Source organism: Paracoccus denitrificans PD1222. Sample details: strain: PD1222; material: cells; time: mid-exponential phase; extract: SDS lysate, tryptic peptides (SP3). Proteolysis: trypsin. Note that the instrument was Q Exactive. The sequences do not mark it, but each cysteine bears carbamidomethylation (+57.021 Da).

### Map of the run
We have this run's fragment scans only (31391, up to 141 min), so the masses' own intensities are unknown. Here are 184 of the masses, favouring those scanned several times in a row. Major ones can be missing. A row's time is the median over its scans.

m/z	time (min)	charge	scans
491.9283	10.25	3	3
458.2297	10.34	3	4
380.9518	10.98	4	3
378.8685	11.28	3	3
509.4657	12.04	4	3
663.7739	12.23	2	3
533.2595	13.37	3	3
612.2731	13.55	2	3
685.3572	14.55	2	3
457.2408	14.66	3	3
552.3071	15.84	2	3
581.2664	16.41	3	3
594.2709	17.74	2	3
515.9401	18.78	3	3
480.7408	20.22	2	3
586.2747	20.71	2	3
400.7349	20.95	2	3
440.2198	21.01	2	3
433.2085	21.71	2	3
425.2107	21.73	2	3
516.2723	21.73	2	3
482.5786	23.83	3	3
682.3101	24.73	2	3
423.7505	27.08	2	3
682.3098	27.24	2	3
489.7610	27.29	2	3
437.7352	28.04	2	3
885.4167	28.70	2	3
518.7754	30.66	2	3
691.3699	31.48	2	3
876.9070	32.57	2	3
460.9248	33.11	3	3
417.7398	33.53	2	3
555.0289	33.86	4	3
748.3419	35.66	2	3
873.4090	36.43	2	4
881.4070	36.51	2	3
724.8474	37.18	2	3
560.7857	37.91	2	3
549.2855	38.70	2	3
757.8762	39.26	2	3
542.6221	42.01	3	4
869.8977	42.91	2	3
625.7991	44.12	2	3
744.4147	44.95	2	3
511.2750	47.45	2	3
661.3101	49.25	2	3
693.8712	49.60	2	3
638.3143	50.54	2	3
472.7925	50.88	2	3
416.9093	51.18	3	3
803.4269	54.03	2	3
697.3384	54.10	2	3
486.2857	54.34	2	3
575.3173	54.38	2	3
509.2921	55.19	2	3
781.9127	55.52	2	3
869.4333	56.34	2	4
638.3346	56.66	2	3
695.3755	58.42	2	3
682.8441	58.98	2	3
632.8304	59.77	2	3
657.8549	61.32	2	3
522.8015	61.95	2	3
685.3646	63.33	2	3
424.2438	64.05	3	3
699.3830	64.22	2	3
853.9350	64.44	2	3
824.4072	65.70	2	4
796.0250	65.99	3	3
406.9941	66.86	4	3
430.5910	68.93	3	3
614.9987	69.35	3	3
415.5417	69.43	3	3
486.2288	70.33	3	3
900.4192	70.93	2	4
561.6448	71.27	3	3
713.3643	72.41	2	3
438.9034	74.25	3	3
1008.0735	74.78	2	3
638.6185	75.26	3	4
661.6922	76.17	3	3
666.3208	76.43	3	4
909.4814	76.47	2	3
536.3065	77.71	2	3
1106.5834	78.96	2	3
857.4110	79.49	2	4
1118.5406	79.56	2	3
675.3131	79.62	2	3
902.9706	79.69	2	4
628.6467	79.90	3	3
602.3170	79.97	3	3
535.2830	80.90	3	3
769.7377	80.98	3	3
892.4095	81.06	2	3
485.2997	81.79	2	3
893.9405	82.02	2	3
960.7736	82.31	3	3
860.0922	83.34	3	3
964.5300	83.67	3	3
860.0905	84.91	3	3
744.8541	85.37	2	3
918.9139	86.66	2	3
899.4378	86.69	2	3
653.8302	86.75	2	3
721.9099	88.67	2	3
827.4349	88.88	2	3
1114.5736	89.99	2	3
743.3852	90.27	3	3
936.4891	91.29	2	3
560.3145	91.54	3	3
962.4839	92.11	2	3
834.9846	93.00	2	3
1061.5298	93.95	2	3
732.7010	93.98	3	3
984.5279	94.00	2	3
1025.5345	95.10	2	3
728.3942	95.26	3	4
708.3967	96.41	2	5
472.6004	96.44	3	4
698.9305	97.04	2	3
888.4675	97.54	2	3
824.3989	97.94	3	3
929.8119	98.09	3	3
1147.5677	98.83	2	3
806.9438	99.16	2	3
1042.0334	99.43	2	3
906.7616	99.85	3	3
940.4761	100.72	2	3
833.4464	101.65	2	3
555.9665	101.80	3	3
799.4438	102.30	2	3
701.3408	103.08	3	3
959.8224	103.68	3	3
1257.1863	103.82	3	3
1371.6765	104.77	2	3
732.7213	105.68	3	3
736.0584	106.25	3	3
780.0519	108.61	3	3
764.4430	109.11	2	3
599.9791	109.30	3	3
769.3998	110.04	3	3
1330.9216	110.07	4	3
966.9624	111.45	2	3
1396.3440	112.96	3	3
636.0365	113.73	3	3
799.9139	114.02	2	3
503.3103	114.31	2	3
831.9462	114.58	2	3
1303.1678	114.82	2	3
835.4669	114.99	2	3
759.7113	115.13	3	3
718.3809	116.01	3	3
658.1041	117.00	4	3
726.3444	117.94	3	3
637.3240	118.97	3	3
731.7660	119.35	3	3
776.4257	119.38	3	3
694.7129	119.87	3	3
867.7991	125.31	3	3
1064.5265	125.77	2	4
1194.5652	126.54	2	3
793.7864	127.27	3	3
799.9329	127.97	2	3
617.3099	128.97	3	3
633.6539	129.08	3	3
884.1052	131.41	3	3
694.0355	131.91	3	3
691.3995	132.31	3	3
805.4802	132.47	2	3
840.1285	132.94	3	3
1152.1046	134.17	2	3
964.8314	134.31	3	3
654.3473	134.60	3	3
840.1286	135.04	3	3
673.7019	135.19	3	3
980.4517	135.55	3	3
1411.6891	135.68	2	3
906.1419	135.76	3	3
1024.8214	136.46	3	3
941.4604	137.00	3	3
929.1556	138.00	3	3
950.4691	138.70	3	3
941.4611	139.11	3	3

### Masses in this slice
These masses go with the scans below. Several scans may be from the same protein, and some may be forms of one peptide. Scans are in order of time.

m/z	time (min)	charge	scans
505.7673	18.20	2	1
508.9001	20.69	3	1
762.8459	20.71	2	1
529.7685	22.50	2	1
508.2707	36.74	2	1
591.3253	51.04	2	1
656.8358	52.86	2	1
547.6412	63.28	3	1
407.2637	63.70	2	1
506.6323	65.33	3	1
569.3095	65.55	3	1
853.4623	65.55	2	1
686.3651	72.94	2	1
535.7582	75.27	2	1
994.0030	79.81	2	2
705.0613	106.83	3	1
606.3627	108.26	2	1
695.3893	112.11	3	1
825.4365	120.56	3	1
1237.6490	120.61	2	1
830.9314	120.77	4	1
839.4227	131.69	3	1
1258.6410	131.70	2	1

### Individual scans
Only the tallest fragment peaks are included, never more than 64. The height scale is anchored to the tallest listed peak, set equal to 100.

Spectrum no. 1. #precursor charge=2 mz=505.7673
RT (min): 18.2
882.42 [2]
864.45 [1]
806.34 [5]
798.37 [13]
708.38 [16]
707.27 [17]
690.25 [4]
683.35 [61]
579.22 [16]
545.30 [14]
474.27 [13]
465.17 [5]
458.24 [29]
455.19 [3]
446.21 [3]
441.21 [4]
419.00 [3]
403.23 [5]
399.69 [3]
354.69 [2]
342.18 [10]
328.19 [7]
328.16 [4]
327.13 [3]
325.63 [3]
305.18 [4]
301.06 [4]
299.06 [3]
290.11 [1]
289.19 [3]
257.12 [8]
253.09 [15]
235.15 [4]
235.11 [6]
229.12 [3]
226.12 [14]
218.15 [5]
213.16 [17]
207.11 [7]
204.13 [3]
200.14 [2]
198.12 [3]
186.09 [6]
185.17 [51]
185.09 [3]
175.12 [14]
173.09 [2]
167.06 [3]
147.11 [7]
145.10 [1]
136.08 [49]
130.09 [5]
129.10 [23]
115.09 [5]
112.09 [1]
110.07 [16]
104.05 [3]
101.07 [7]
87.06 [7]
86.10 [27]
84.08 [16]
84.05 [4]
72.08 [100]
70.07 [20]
ID: VLDPQPGER (confidence 0.99)
Source protein: Fmu (Sun) domain protein (Pden_2720, A1B5L0)
Explained peaks:
- 70.07: immonium P
- 72.08: immonium V
- 84.05: immonium E-H2O
- 86.10: immonium L/I
- 101.07: immonium Q
- 112.09: immonium R-NH3
- 175.12: y1
- 185.17: a2
- 198.12: internal-PQ-CO
- 213.16: b2
- 226.12: internal-PQ
- 229.12: internal-LD
- 342.18: y6++
- 399.69: y7++
- 441.21: y4-NH3
- 458.24: y4
- 683.35: y6
- 798.37: y7
Probably mixed in: HDPDNAGVYAANAAK/3 at m/z 505.24, with y1 147.11, y2 218.15, b2 253.09, y3 289.19, y4 403.23, b4 465.17, y5 474.27, y6 545.30, b5 579.22, b7 707.27, b8 806.34, y9 864.45

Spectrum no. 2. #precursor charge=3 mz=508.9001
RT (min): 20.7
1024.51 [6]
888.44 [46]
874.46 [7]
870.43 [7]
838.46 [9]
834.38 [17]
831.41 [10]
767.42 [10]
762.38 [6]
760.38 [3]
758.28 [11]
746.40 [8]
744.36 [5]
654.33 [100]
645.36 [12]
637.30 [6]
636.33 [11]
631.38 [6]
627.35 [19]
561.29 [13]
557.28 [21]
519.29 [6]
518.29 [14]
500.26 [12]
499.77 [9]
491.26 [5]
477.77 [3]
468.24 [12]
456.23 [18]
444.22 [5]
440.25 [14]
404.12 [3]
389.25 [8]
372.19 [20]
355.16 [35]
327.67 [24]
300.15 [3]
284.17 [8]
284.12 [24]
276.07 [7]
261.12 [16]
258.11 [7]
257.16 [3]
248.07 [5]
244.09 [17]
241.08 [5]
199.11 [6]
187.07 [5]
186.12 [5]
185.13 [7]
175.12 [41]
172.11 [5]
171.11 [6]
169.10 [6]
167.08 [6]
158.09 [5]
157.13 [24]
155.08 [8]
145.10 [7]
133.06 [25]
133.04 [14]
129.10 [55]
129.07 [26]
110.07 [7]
ID: GADCPGEALPTGSHR (confidence 0.99)
Source protein: Fmu (Sun) domain protein (Pden_2720, A1B5L0)
Explained peaks:
- 110.07: immonium H
- 129.07: b2
- 133.04: immonium C(cam)
- 158.09: y1-NH3
- 175.12: y1
- 244.09: b3
- 258.11: internal-GEA
- 284.12: internal-PGE
- 327.67: y6++
- 355.16: internal-PGEA
- 404.12: b4
- 456.23: y4
- 468.24: internal-PGEAL
- 557.28: y5
- 561.29: y11++
- 636.33: y6-H2O
- 637.30: y6-NH3
- 654.33: y6
- 758.28: b8
- 767.42: y7
- 838.46: y8
- 1024.51: y10

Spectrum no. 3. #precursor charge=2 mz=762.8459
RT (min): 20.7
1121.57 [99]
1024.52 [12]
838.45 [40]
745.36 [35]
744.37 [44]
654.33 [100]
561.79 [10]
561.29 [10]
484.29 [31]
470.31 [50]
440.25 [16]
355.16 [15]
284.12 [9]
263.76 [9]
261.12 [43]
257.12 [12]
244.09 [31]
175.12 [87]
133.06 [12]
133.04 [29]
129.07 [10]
The same neutral mass as scan 2, in a different charge state and at about the same time. Shared peaks include scan 2's b2, b3, y1, y6, y8, y10 and y11++.
ID: GADCPGEALPTGSHR (confidence 0.99)
Source protein: Fmu (Sun) domain protein (Pden_2720, A1B5L0)
Explained peaks:
- 129.07: b2
- 133.04: immonium C(cam)
- 175.12: y1
- 244.09: b3
- 284.12: internal-PGE
- 355.16: internal-PGEA
- 561.29: y11++
- 561.79: y11++ iso1
- 654.33: y6
- 838.45: y8
- 1024.52: y10
- 1121.57: y11

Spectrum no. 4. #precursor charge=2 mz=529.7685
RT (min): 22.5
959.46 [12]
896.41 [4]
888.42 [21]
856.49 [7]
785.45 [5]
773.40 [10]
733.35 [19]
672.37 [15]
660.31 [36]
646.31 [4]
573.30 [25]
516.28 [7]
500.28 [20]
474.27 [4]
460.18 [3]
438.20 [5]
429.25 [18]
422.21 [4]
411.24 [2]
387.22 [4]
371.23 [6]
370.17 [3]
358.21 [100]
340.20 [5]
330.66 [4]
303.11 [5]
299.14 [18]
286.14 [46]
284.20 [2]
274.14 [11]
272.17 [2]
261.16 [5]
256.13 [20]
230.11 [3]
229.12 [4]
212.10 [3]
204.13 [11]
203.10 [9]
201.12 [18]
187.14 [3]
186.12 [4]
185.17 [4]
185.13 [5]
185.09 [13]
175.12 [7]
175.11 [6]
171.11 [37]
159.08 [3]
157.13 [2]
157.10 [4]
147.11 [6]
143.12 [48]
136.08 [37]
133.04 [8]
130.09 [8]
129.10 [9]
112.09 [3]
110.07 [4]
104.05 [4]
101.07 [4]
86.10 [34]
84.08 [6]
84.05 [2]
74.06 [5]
ID: VADLCAAPGGK (confidence 0.99)
Source protein: Fmu (Sun) domain protein (Pden_2720, A1B5L0)
Explained peaks:
- 84.08: immonium K-NH3
- 86.10: immonium L/I
- 129.10: y1-H2O
- 130.09: y1-NH3
- 133.04: immonium C(cam)
- 143.12: a2
- 147.11: y1
- 171.11: b2
- 186.12: y2-H2O
- 201.12: internal-DL-CO
- 204.13: y2
- 212.10: internal-PGG
- 229.12: internal-DL
- 261.16: y3
- 286.14: b3
- 303.11: internal-CAA
- 330.66: y7++
- 340.20: y4-H2O
- 358.21: y4
- 429.25: y5
- 460.18: internal-ADLC
- 500.28: y6
- 660.31: y7
- 773.40: y8
- 888.42: y9
- 959.46: y10
Probably mixed in: TTALVGPSGAGK/2 at m/z 529.80, with b2 203.10, b3 274.14, b4 387.22, y6 516.28, y7 573.30, y8 672.37, y9 785.45, y10 856.49

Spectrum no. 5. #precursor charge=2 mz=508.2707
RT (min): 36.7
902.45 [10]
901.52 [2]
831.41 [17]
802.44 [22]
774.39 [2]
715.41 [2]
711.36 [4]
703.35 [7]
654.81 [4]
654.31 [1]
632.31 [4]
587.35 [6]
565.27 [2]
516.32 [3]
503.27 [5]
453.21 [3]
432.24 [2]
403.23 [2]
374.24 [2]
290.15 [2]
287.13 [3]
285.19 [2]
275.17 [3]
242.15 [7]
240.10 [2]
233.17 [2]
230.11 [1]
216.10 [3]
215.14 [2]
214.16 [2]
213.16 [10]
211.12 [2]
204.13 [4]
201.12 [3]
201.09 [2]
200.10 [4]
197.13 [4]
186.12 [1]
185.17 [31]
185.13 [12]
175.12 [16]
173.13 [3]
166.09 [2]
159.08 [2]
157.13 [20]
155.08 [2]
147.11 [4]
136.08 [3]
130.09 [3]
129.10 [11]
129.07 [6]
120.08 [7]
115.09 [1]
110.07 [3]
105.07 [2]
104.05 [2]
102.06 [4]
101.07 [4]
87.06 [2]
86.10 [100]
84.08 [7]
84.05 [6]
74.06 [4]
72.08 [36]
ID: IAGAAEAWAR (confidence 0.99)
Source protein: Fmu (Sun) domain protein (Pden_2720, A1B5L0)
Explained peaks:
- 84.05: immonium E-H2O
- 86.10: immonium L/I
- 101.07: internal-AG-CO
- 102.06: immonium E
- 129.07: internal-AG
- 157.13: a2
- 175.12: y1
- 185.13: b2
- 200.10: internal-AGA
- 201.09: internal-AE
- 214.16: a3
- 242.15: b3
- 432.24: y3
- 503.27: y4
- 632.31: y5
- 703.35: y6
- 774.39: y7
- 831.41: y8
- 902.45: y9
Probably mixed in: IVSQAIIDR/2 at m/z 507.80, with b2 213.16, y2 290.15, y3 403.23, y4 516.32, y5 587.35, y6 715.41, y7 802.44, y8 901.52

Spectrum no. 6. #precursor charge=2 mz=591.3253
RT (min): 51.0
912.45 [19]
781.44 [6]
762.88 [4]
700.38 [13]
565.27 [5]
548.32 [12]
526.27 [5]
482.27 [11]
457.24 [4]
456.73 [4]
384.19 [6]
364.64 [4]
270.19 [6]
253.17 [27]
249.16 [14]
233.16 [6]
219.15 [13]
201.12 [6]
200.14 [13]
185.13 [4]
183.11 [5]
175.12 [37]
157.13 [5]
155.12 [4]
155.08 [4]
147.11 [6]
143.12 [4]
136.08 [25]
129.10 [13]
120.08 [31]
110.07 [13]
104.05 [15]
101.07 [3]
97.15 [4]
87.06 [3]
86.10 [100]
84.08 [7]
ID: LRPDLWPER (confidence 0.98)
Source protein: Fmu (Sun) domain protein (Pden_2720, A1B5L0)
Explained peaks:
- 86.10: immonium L/I
- 175.12: y1
- 253.17: b2-NH3
- 270.19: b2
- 384.19: y3-NH3
- 456.73: y7++
- 482.27: b4
- 526.27: y8-NH3++
- 700.38: y5
- 781.44: b6
- 912.45: y7

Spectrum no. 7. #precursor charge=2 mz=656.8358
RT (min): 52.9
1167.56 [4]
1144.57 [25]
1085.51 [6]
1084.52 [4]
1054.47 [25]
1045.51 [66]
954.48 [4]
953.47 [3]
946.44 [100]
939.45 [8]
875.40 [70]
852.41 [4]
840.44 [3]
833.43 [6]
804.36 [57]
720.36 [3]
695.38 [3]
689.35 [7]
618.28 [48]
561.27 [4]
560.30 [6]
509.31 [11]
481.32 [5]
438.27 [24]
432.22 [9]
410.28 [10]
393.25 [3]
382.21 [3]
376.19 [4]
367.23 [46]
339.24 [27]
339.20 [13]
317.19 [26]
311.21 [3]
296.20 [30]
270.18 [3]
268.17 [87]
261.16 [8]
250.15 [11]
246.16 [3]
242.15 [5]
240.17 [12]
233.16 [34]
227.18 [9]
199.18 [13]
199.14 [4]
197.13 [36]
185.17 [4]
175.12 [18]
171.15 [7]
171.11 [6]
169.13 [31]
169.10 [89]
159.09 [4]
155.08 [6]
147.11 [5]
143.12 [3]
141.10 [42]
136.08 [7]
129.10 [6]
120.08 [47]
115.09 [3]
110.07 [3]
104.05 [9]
ID: APVVAAWGEDAAR (confidence 0.99)
Source protein: Fmu (Sun) domain protein (Pden_2720, A1B5L0)
Explained peaks:
- 141.10: a2
- 143.12: internal-VA-CO
- 159.09: immonium W
- 169.10: b2
- 169.13: internal-PV-CO
- 171.11: internal-VA
- 171.15: internal-VV-CO
- 175.12: y1
- 197.13: internal-PV
- 199.14: internal-VV
- 240.17: a3
- 242.15: internal-VAA
- 246.16: y2
- 250.15: b3-H2O
- 268.17: b3
- 270.18: internal-VVA
- 296.20: internal-PVV
- 317.19: y3
- 339.24: a4
- 367.23: b4
- 432.22: y4
- 438.27: b5
- 481.32: a6
- 509.31: b6
- 561.27: y5
- 618.28: y6
- 695.38: b7
- 804.36: y7
- 875.40: y8
- 946.44: y9
- 1045.51: y10
- 1144.57: y11
Probably mixed in: FLDSYEGADGIK/2 at m/z 657.81, with y1 147.11, b2 261.16, b3 376.19, y6 560.30, y7 689.35, y8 852.41, y9 939.45, y10 1054.47, y11 1167.56

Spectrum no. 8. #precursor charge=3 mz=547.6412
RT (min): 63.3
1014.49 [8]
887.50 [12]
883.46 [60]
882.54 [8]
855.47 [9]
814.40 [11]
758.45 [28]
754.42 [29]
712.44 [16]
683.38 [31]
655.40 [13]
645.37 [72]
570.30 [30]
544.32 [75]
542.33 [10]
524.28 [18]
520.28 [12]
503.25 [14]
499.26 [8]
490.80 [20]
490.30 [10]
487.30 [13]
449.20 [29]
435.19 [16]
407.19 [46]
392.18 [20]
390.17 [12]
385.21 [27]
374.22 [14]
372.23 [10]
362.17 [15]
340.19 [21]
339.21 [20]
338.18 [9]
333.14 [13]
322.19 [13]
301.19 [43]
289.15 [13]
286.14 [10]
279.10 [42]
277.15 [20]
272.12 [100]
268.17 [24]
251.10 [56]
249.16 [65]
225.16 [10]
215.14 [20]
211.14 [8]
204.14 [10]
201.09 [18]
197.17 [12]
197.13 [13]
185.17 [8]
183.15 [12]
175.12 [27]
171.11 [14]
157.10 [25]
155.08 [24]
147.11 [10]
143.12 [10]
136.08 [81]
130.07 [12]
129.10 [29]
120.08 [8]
ID: IRDGAGLAELTGLQAR (confidence 0.99)
Source protein: Fmu (Sun) domain protein (Pden_2720, A1B5L0)
Explained peaks:
- 175.12: y1
- 374.22: y3
- 487.30: y4
- 544.32: y5
- 570.30: b6
- 645.37: y6
- 683.38: b7
- 754.42: b8
- 758.45: y7
- 855.47: a9
- 883.46: b9
- 887.50: y8
Probably mixed in: LPGIAVAVAPGK/2 at m/z 546.84, with y1 147.11, y2 204.14, b2 211.14, b3 268.17, y3 301.19, y4 372.23, y6 542.33, y8 712.44, y10 882.54

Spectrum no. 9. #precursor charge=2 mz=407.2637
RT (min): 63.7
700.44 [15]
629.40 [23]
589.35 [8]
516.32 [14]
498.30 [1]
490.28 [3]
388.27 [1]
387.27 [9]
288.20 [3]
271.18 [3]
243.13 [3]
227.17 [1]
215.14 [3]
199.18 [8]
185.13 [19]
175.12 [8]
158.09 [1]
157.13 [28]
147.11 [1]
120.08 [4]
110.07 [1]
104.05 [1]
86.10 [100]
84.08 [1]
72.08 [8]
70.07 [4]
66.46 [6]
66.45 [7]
ID: LALEVLR (confidence 0.99)
Source protein: Fmu (Sun) domain protein (Pden_2720, A1B5L0)
Explained peaks:
- 72.08: immonium V
- 86.10: immonium L/I
- 157.13: a2
- 158.09: y1-NH3
- 175.12: y1
- 185.13: b2
- 215.14: internal-LE-CO
- 243.13: internal-LE
- 271.18: y2-NH3
- 288.20: y2
- 387.27: y3
- 498.30: y4-H2O
- 516.32: y4
- 629.40: y5
- 700.44: y6

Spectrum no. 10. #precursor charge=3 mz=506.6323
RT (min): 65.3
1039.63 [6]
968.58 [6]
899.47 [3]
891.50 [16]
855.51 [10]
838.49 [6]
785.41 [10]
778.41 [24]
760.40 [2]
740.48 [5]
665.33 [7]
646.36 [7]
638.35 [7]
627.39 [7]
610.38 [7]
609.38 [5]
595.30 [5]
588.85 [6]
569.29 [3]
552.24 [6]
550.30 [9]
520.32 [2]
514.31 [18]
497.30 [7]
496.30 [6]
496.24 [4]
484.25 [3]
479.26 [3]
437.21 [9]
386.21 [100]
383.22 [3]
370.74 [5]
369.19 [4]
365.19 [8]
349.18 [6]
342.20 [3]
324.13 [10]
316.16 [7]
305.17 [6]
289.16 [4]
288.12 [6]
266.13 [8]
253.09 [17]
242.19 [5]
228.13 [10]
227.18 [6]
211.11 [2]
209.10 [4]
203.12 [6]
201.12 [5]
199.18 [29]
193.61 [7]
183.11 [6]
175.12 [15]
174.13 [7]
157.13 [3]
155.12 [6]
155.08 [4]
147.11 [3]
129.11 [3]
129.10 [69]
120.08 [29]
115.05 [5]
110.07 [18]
ID: LIDHALDLLKPGGR (confidence 0.99)
Source protein: Fmu (Sun) domain protein (Pden_2720, A1B5L0)
Explained peaks:
- 110.07: immonium H
- 115.05: internal-GG
- 129.11: immonium R
- 155.08: internal-PG
- 175.12: y1
- 193.61: y4++
- 199.18: a2
- 209.10: internal-HA
- 227.18: b2
- 242.19: internal-LK
- 253.09: internal-DH
- 289.16: y3
- 324.13: internal-DHA
- 342.20: b3
- 369.19: y4-NH3
- 370.74: y7++
- 386.21: y4
- 437.21: internal-IDHA
- 479.26: b4
- 514.31: y5
- 520.32: y10++
- 550.30: b5
- 588.85: y11++
- 627.39: y6
- 646.36: y12++
- 740.48: y7
- 760.40: b7-H2O
- 778.41: b7
- 855.51: y8
- 891.50: b8
- 968.58: y9
- 1039.63: y10

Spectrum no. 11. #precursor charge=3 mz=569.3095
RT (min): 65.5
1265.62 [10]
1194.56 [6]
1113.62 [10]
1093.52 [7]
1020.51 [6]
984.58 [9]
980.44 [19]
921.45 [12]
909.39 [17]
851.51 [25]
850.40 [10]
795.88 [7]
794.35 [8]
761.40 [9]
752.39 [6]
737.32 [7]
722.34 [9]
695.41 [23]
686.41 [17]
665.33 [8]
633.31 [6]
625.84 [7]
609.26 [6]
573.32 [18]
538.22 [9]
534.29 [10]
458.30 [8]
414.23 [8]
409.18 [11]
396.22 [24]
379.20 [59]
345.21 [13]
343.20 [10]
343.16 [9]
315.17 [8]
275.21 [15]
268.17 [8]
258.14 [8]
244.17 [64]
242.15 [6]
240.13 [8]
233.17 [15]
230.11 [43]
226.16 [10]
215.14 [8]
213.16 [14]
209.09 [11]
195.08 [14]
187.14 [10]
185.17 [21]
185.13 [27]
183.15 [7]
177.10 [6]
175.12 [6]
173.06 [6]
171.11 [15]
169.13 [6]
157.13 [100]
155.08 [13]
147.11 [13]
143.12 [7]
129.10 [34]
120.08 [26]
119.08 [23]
ID: AIEAAHEAGAVLDLTPK (confidence 0.99)
Source protein: Fmu (Sun) domain protein (Pden_2720, A1B5L0)
Explained peaks:
- 129.10: y1-H2O
- 147.11: y1
- 157.13: a2
- 185.13: b2
- 226.16: y2-H2O
- 244.17: y2
- 345.21: y3
- 409.18: internal-EAAH
- 458.30: y4
- 573.32: y5
- 625.84: y12++
- 686.41: y6
- 722.34: b7
- 752.39: y15-H2O++
- 761.40: y15++
- 850.40: b9
- 921.45: b10
- 984.58: y10
- 1020.51: b11
- 1113.62: y11
Probably mixed in: TQLVATLADEMGSDKK/3 at m/z 569.63, with b2 230.11, y2 275.21, b3 343.20, y5 534.29, y6 665.33, y8 909.39, y9 980.44, y10 1093.52, y11 1194.56

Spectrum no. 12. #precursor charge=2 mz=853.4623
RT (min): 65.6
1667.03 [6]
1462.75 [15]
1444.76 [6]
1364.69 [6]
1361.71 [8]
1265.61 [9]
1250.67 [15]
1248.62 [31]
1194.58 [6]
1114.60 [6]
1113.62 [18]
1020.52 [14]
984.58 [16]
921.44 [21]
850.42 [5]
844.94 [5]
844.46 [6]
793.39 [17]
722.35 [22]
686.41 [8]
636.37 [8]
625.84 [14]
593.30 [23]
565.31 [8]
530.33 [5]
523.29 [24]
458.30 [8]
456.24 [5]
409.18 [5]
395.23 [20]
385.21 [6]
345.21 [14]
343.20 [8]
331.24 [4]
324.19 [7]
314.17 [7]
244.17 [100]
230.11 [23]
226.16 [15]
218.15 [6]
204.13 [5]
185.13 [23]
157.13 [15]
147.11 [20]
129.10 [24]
The same neutral mass as scan 11, at another charge and at about the same time. Shared peaks include that scan's y1, y2, y3, y4, y6, y10, y11 and y12++.
ID: AIEAAHEAGAVLDLTPK (confidence 0.99)
Source protein: Fmu (Sun) domain protein (Pden_2720, A1B5L0)
Explained peaks:
- 129.10: y1-H2O
- 147.11: y1
- 157.13: a2
- 185.13: b2
- 226.16: y2-H2O
- 244.17: y2
- 314.17: b3
- 345.21: y3
- 385.21: b4
- 409.18: internal-EAAH
- 456.24: b5
- 458.30: y4
- 565.31: a6
- 593.30: b6
- 625.84: y12++
- 686.41: y6
- 722.35: b7
- 793.39: b8
- 844.46: parent-H2O++
- 844.94: parent-NH3++
- 850.42: b9
- 921.44: b10
- 984.58: y10
- 1020.52: b11
- 1113.62: y11
- 1248.62: b13
- 1250.67: y12
- 1361.71: b14
- 1444.76: b15-H2O
- 1462.75: b15

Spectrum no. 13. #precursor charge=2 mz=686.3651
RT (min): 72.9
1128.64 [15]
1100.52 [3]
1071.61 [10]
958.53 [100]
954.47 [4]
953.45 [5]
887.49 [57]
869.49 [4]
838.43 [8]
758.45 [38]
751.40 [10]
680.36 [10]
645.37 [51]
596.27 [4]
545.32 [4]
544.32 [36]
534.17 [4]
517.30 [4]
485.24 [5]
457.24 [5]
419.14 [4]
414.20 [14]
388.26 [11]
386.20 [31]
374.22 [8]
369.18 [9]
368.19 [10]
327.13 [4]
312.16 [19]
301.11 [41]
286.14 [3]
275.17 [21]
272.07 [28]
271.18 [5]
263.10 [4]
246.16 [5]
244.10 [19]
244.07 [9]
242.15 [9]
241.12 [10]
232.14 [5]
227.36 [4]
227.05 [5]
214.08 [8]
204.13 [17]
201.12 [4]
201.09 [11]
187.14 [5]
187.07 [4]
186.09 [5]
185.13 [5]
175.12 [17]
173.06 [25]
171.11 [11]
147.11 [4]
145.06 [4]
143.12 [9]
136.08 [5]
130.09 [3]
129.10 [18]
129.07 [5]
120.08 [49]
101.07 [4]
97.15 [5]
Compared with scan 8, this peptide measures about 269.19 Da lighter. The peaks in common include that scan's y1, y3, y5, y6, y7 and y8. Moved by the same mass: that scan's b6 to 301.11 (b4 here), b7 to 414.20 (b5 here), b8 to 485.24 (b6 here).
ID: DGAGLAELTGLQAR (confidence 0.99)
Source protein: Fmu (Sun) domain protein (Pden_2720, A1B5L0)
Explained peaks:
- 101.07: immonium Q
- 129.07: internal-GA
- 143.12: internal-GL-CO
- 145.06: a2
- 171.11: internal-GL
- 173.06: b2
- 175.12: y1
- 185.13: internal-LA
- 186.09: internal-GAG
- 201.09: internal-AE
- 242.15: internal-LQ
- 244.10: b3
- 246.16: y2
- 301.11: b4
- 374.22: y3
- 386.20: a5
- 414.20: b5
- 457.24: a6
- 485.24: b6
- 544.32: y5
- 596.27: b7-H2O
- 645.37: y6
- 758.45: y7
- 869.49: y8-H2O
- 887.49: y8
- 958.53: y9
- 1071.61: y10
- 1128.64: y11

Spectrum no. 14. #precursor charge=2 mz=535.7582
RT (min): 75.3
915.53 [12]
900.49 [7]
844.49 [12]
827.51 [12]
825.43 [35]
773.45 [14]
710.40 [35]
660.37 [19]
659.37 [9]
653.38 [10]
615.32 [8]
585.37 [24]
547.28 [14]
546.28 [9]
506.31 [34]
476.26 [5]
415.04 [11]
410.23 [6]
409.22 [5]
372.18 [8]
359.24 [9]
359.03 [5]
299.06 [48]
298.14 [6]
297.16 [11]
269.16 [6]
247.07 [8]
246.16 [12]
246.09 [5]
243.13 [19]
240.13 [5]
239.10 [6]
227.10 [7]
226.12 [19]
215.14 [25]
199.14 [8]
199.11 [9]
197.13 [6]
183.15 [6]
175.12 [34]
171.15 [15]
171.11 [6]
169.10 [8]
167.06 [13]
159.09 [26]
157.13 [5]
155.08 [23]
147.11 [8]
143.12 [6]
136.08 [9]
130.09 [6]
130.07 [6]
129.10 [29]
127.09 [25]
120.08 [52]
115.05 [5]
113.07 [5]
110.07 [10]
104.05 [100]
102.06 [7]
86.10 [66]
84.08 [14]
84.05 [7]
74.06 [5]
ID: GGMDGFFIAR (confidence 0.99)
Source protein: Fmu (Sun) domain protein (Pden_2720, A1B5L0)
Explained peaks:
- 86.10: immonium L/I
- 104.05: immonium M
- 115.05: b2
- 120.08: immonium F
- 175.12: y1
- 246.09: b3
- 246.16: y2
- 359.24: y3
- 506.31: y4
- 653.38: y5
- 710.40: y6
- 825.43: y7

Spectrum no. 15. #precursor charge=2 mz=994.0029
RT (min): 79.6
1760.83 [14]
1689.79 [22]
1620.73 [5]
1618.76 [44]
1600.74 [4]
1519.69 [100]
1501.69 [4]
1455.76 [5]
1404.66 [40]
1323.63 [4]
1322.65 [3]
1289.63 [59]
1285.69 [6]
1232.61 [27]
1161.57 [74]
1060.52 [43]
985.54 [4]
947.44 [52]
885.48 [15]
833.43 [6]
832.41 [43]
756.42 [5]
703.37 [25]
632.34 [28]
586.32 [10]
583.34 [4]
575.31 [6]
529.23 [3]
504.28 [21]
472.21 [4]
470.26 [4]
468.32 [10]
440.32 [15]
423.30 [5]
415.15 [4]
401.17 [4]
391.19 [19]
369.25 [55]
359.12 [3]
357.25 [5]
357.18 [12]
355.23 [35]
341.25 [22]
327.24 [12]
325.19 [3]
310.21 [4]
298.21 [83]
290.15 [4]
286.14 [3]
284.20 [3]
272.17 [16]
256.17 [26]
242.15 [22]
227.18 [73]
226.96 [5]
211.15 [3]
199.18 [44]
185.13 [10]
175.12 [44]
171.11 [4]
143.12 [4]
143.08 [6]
ID: LLAAVDDGATLDEAGALTDR (confidence 0.99)
Source protein: Fmu (Sun) domain protein (Pden_2720, A1B5L0)
Explained peaks:
- 143.08: internal-AA
- 143.12: internal-AV-CO
- 171.11: internal-AV
- 175.12: y1
- 185.13: internal-LA
- 199.18: a2
- 227.18: b2
- 242.15: internal-AAV
- 256.17: internal-LAA
- 286.14: internal-AVD
- 290.15: y2
- 298.21: b3
- 341.25: a4
- 355.23: internal-LAAV
- 357.18: internal-AAVD
- 359.12: internal-DDGA
- 369.25: b4
- 391.19: y3
- 401.17: internal-AVDD
- 440.32: a5
- 468.32: b5
- 504.28: y4
- 575.31: y5
- 583.34: b6
- 632.34: y6
- 703.37: y7
- 832.41: y8
- 947.44: y9
- 1060.52: y10
- 1161.57: y11
- 1232.61: y12
- 1289.63: y13
- 1404.66: y14
- 1519.69: y15
- 1600.74: y16-H2O
- 1618.76: y16
- 1689.79: y17
- 1760.83: y18

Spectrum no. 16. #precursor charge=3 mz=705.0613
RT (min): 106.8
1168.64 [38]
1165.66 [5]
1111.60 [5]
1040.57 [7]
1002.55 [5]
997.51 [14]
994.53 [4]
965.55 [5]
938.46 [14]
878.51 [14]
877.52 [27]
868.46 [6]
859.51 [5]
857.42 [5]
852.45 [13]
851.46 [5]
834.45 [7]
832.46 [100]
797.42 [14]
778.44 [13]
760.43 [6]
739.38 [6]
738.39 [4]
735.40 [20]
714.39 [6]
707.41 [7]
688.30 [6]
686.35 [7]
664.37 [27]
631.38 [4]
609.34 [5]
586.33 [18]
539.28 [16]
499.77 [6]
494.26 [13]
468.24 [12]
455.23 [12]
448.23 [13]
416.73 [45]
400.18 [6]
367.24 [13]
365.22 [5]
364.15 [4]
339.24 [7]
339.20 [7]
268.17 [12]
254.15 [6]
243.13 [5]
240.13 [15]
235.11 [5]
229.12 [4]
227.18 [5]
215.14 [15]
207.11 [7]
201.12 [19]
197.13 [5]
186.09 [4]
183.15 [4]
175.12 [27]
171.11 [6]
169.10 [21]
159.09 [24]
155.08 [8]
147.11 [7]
ID: EILLHTAVYAGLPAAVEAFK (confidence 0.99)
Source protein: 4-carboxymuconolactone decarboxylase (Pden_3257, A1B742)
Explained peaks:
- 147.11: y1
- 169.10: internal-PA
- 171.11: internal-AV
- 201.12: internal-VE-CO
- 207.11: internal-YA-CO
- 215.14: a2
- 227.18: internal-IL
- 229.12: internal-VE
- 235.11: internal-YA
- 240.13: internal-PAA
- 243.13: b2
- 268.17: internal-GLP
- 339.20: internal-AGLP
- 365.22: y3
- 416.73: y8++
- 468.24: internal-PAAVE
- 494.26: y4
- 539.28: internal-PAAVEA
- 664.37: y6
- 707.41: b6
- 735.40: y7
- 760.43: b7-H2O
- 778.44: b7
- 832.46: y8
- 859.51: b8-H2O
- 877.52: b8
- 1040.57: b9
- 1168.64: b11

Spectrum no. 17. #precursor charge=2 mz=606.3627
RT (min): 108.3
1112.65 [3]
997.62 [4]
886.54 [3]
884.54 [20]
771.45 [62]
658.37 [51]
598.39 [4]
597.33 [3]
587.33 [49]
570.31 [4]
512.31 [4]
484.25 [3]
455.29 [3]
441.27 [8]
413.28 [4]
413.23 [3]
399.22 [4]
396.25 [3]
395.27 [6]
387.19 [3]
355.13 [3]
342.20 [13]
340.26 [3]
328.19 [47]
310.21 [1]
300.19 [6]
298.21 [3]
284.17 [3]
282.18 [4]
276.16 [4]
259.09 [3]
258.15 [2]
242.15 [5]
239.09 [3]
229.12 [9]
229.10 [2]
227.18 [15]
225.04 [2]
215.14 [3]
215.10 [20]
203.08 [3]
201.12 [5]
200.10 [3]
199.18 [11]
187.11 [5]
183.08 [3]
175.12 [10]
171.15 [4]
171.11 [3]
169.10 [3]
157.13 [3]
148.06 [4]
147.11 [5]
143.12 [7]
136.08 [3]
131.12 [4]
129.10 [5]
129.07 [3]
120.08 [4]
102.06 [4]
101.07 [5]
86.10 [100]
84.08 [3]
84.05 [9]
ID: VDLLLAPMLAR (confidence 0.99)
Source protein: Fmu (Sun) domain protein (Pden_2720, A1B5L0)
Explained peaks:
- 86.10: immonium L/I
- 169.10: internal-AP
- 175.12: y1
- 187.11: a2
- 199.18: internal-LL-CO
- 201.12: internal-DL-CO
- 215.10: b2
- 227.18: internal-LL
- 229.10: internal-PM
- 229.12: internal-DL
- 282.18: internal-LAP
- 298.21: internal-LLA
- 300.19: a3
- 328.19: b3
- 340.26: internal-LLL
- 342.20: internal-DLL
- 395.27: internal-LLAP
- 441.27: b4
- 455.29: internal-DLLL
- 570.31: y5-NH3
- 587.33: y5
- 658.37: y6
- 771.45: y7
- 884.54: y8
- 997.62: y9
- 1112.65: y10

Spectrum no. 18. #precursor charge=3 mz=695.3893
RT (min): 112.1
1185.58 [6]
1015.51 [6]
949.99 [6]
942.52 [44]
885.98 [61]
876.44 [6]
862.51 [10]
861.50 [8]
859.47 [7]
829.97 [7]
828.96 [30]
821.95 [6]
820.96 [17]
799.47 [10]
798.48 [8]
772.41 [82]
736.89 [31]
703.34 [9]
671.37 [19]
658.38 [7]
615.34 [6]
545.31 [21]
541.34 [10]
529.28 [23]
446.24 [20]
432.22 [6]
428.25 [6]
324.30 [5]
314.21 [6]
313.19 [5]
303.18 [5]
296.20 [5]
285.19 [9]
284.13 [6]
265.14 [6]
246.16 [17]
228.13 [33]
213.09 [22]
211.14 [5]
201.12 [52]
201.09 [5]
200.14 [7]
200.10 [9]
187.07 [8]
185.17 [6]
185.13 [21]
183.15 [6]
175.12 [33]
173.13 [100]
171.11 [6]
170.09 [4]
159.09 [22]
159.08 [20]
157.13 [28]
ID: SILNIAMLTALCRPNQLR (confidence 0.90)
Source protein: 4-carboxymuconolactone decarboxylase (Pden_3257, A1B742)
Explained peaks:
- 157.13: internal-IA-CO
- 173.13: a2
- 175.12: y1
- 185.13: internal-IA
- 200.14: internal-LN-CO
- 201.12: b2
- 228.13: internal-LN
- 296.20: b3-H2O
- 314.21: b3
- 428.25: b4
- 671.37: y11++
- 736.89: y12++
- 772.41: y13++
- 828.96: y14++
- 885.98: y15++
- 942.52: y16++

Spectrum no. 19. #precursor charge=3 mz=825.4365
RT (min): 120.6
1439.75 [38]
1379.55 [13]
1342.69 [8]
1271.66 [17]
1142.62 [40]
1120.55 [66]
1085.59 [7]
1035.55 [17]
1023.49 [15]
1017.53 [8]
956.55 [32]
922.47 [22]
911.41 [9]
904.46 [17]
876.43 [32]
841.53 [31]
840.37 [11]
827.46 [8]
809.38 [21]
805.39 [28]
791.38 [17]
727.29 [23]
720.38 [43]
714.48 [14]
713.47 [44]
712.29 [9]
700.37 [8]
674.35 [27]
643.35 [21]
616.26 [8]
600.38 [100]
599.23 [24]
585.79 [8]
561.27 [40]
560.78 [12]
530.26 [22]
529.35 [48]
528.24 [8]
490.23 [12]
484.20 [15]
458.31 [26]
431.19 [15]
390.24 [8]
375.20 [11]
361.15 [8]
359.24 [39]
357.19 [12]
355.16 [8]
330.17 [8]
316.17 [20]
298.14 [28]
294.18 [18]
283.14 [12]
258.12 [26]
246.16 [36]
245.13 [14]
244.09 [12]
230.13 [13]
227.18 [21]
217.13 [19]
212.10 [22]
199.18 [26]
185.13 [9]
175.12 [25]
ID: LIYATCSLLPAEGEDQLAAVLAR (confidence 0.99)
Source protein: Fmu (Sun) domain protein (Pden_2720, A1B5L0)
Explained peaks:
- 175.12: y1
- 199.18: a2
- 227.18: b2
- 244.09: internal-DQ
- 246.16: y2
- 298.14: internal-PAE
- 355.16: internal-PAEG
- 359.24: y3
- 361.15: internal-CSL
- 390.24: b3
- 458.31: y4
- 484.20: internal-PAEGE
- 529.35: y5
- 599.23: internal-PAEGED
- 600.38: y6
- 713.47: y7
- 720.38: y14++
- 791.38: b7-H2O
- 809.38: b7
- 841.53: y8
- 904.46: b8-H2O
- 922.47: b8
- 956.55: y9
- 1035.55: b9
- 1085.59: y10
- 1142.62: y11
- 1271.66: y12
- 1342.69: y13
- 1439.75: y14
Probably mixed in: LAPGFEVIGTSPNAPFAMIADEAR/3 at m/z 825.42, with b2 185.13, y3 375.20, y4 490.23, y5 561.27, y6 674.35, y7 805.39, b8 827.46, y8 876.43, y9 1023.49, y10 1120.55

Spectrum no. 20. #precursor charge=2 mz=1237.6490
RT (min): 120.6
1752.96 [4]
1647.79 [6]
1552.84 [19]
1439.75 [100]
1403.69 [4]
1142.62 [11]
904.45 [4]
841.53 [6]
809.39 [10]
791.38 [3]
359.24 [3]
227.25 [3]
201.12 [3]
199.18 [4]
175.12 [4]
Same neutral mass as scan 19, at another charge and at about the same time. The peaks in common include scan 19's b7, y1, y3, y8, y11 and y14.
ID: LIYATCSLLPAEGEDQLAAVLAR (confidence 0.90)
Source protein: Fmu (Sun) domain protein (Pden_2720, A1B5L0)
Explained peaks:
- 175.12: y1
- 199.18: a2
- 201.12: internal-SL
- 359.24: y3
- 791.38: b7-H2O
- 809.39: b7
- 841.53: y8
- 1142.62: y11
- 1439.75: y14
- 1552.84: y15
- 1752.96: y17

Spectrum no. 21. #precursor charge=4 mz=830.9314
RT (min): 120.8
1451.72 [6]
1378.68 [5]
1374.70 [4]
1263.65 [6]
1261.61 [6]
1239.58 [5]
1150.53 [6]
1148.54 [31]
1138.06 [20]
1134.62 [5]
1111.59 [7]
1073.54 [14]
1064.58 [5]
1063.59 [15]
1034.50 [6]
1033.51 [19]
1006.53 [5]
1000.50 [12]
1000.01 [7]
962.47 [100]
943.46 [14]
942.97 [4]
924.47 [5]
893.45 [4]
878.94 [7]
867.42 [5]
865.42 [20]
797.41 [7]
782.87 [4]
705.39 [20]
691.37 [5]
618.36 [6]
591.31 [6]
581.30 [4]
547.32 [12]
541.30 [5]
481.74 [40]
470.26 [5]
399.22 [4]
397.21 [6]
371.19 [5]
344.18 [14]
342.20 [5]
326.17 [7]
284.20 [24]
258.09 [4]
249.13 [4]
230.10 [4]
ID: LVAADALDWRPDQPLDAVLLDAPCSATGTIR (confidence 0.99)
Source protein: Fmu (Sun) domain protein (Pden_2720, A1B5L0)
Explained peaks:
- 230.10: internal-PC-CO
- 258.09: internal-PC
- 284.20: b3
- 326.17: internal-PLD
- 342.20: internal-LLD
- 371.19: internal-ADAL
- 397.21: internal-PLDA
- 399.22: internal-LDAV
- 470.26: b5
- 481.74: y9++
- 541.30: b6
- 547.32: y5
- 618.36: y6
- 705.39: y7
- 865.42: y8
- 924.47: b17++
- 962.47: y9
- 1033.51: y10
- 1111.59: b10
- 1148.54: y11
- 1261.61: y12
- 1374.70: y13
- 1378.68: b26-H2O++
- 1451.72: b13

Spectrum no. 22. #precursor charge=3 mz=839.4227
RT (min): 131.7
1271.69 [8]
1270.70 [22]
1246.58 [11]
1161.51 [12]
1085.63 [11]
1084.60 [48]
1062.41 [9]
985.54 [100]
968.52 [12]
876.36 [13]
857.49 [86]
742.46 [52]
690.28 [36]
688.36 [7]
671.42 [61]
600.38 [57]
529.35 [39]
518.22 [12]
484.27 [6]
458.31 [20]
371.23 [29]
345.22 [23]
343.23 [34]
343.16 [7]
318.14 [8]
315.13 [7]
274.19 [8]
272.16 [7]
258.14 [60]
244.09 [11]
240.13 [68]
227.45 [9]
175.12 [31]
ID: VSALPGYAEGDWWVQDAAAALAVR (confidence 0.99)
Source protein: Fmu (Sun) domain protein (Pden_2720, A1B5L0)
Explained peaks:
- 175.12: y1
- 240.13: b3-H2O
- 244.09: internal-QD
- 258.14: b3
- 272.16: internal-SAL
- 274.19: y2
- 315.13: internal-QDA
- 318.14: internal-PGY
- 343.16: internal-VQD
- 343.23: a4
- 345.22: y3
- 371.23: b4
- 458.31: y4
- 484.27: y10-H2O++
- 518.22: internal-PGYAE
- 529.35: y5
- 600.38: y6
- 671.42: y7
- 688.36: b7
- 742.46: y8
- 857.49: y9
- 968.52: y10-NH3
- 985.54: y10
- 1084.60: y11
- 1246.58: b12
- 1270.70: y12

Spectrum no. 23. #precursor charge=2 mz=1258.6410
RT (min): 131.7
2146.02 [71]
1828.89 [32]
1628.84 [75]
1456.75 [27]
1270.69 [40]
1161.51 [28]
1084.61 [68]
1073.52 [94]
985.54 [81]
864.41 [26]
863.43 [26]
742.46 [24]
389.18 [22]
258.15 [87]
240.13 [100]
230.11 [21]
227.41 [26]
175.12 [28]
The same neutral mass as scan 22, in a different charge state and at about the same time. Recurring here: that scan's b3, y1, y8, y10, y11 and y12.
ID: VSALPGYAEGDWWVQDAAAALAVR (confidence 0.90)
Source protein: Fmu (Sun) domain protein (Pden_2720, A1B5L0)
Explained peaks:
- 175.12: y1
- 240.13: b3-H2O
- 258.15: b3
- 389.18: internal-PGYA
- 742.46: y8
- 985.54: y10
- 1073.52: y20++
- 1084.61: y11
- 1270.69: y12
- 1456.75: y13
- 1628.84: y15
- 1828.89: y17
- 2146.02: y20

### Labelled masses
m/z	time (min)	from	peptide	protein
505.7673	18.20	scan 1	VLDPQPGER	Fmu (Sun) domain protein (A1B5L0)
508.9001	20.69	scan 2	GADCPGEALPTGSHR	Fmu (Sun) domain protein (A1B5L0)
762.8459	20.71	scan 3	GADCPGEALPTGSHR	Fmu (Sun) domain protein (A1B5L0)
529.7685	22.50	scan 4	VADLCAAPGGK	Fmu (Sun) domain protein (A1B5L0)
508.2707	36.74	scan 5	IAGAAEAWAR	Fmu (Sun) domain protein (A1B5L0)
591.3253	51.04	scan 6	LRPDLWPER	Fmu (Sun) domain protein (A1B5L0)
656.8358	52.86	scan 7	APVVAAWGEDAAR	Fmu (Sun) domain protein (A1B5L0)
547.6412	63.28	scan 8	IRDGAGLAELTGLQAR	Fmu (Sun) domain protein (A1B5L0)
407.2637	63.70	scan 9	LALEVLR	Fmu (Sun) domain protein (A1B5L0)
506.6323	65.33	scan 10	LIDHALDLLKPGGR	Fmu (Sun) domain protein (A1B5L0)
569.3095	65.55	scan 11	AIEAAHEAGAVLDLTPK	Fmu (Sun) domain protein (A1B5L0)
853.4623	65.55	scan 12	AIEAAHEAGAVLDLTPK	Fmu (Sun) domain protein (A1B5L0)
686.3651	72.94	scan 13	DGAGLAELTGLQAR	Fmu (Sun) domain protein (A1B5L0)
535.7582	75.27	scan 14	GGMDGFFIAR	Fmu (Sun) domain protein (A1B5L0)
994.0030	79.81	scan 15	LLAAVDDGATLDEAGALTDR	Fmu (Sun) domain protein (A1B5L0)
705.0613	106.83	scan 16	EILLHTAVYAGLPAAVEAFK	4-carboxymuconolactone decarboxylase (A1B742)
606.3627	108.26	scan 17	VDLLLAPMLAR	Fmu (Sun) domain protein (A1B5L0)
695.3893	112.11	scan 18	SILNIAMLTALCRPNQLR	4-carboxymuconolactone decarboxylase (A1B742)
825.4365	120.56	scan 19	LIYATCSLLPAEGEDQLAAVLAR	Fmu (Sun) domain protein (A1B5L0)
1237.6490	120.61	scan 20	LIYATCSLLPAEGEDQLAAVLAR	Fmu (Sun) domain protein (A1B5L0)
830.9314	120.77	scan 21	LVAADALDWRPDQPLDAVLLDAPCSATGTIR	Fmu (Sun) domain protein (A1B5L0)
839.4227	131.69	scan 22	VSALPGYAEGDWWVQDAAAALAVR	Fmu (Sun) domain protein (A1B5L0)
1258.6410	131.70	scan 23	VSALPGYAEGDWWVQDAAAALAVR	Fmu (Sun) domain protein (A1B5L0)

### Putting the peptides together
- Scans 1, 2, 3, 4, 5, 6, 7, 8, 9, 10, 11, 12, 13, 14, 15, 17, 19, 20, 21, 22 and 23: 17 peptides of Fmu (Sun) domain protein (Pden_2720, A1B5L0). These scans cover residues 132-151, 163-169, 174-184, 240-249, 261-305, 312-355, 392-422, 430-482 and 509-527 of its 535 residues.
- Scans 16 and 18: 2 peptides of 4-carboxymuconolactone decarboxylase (Pden_3257, A1B742). These scans cover residues 82-99 and 117-136 of its 148 residues.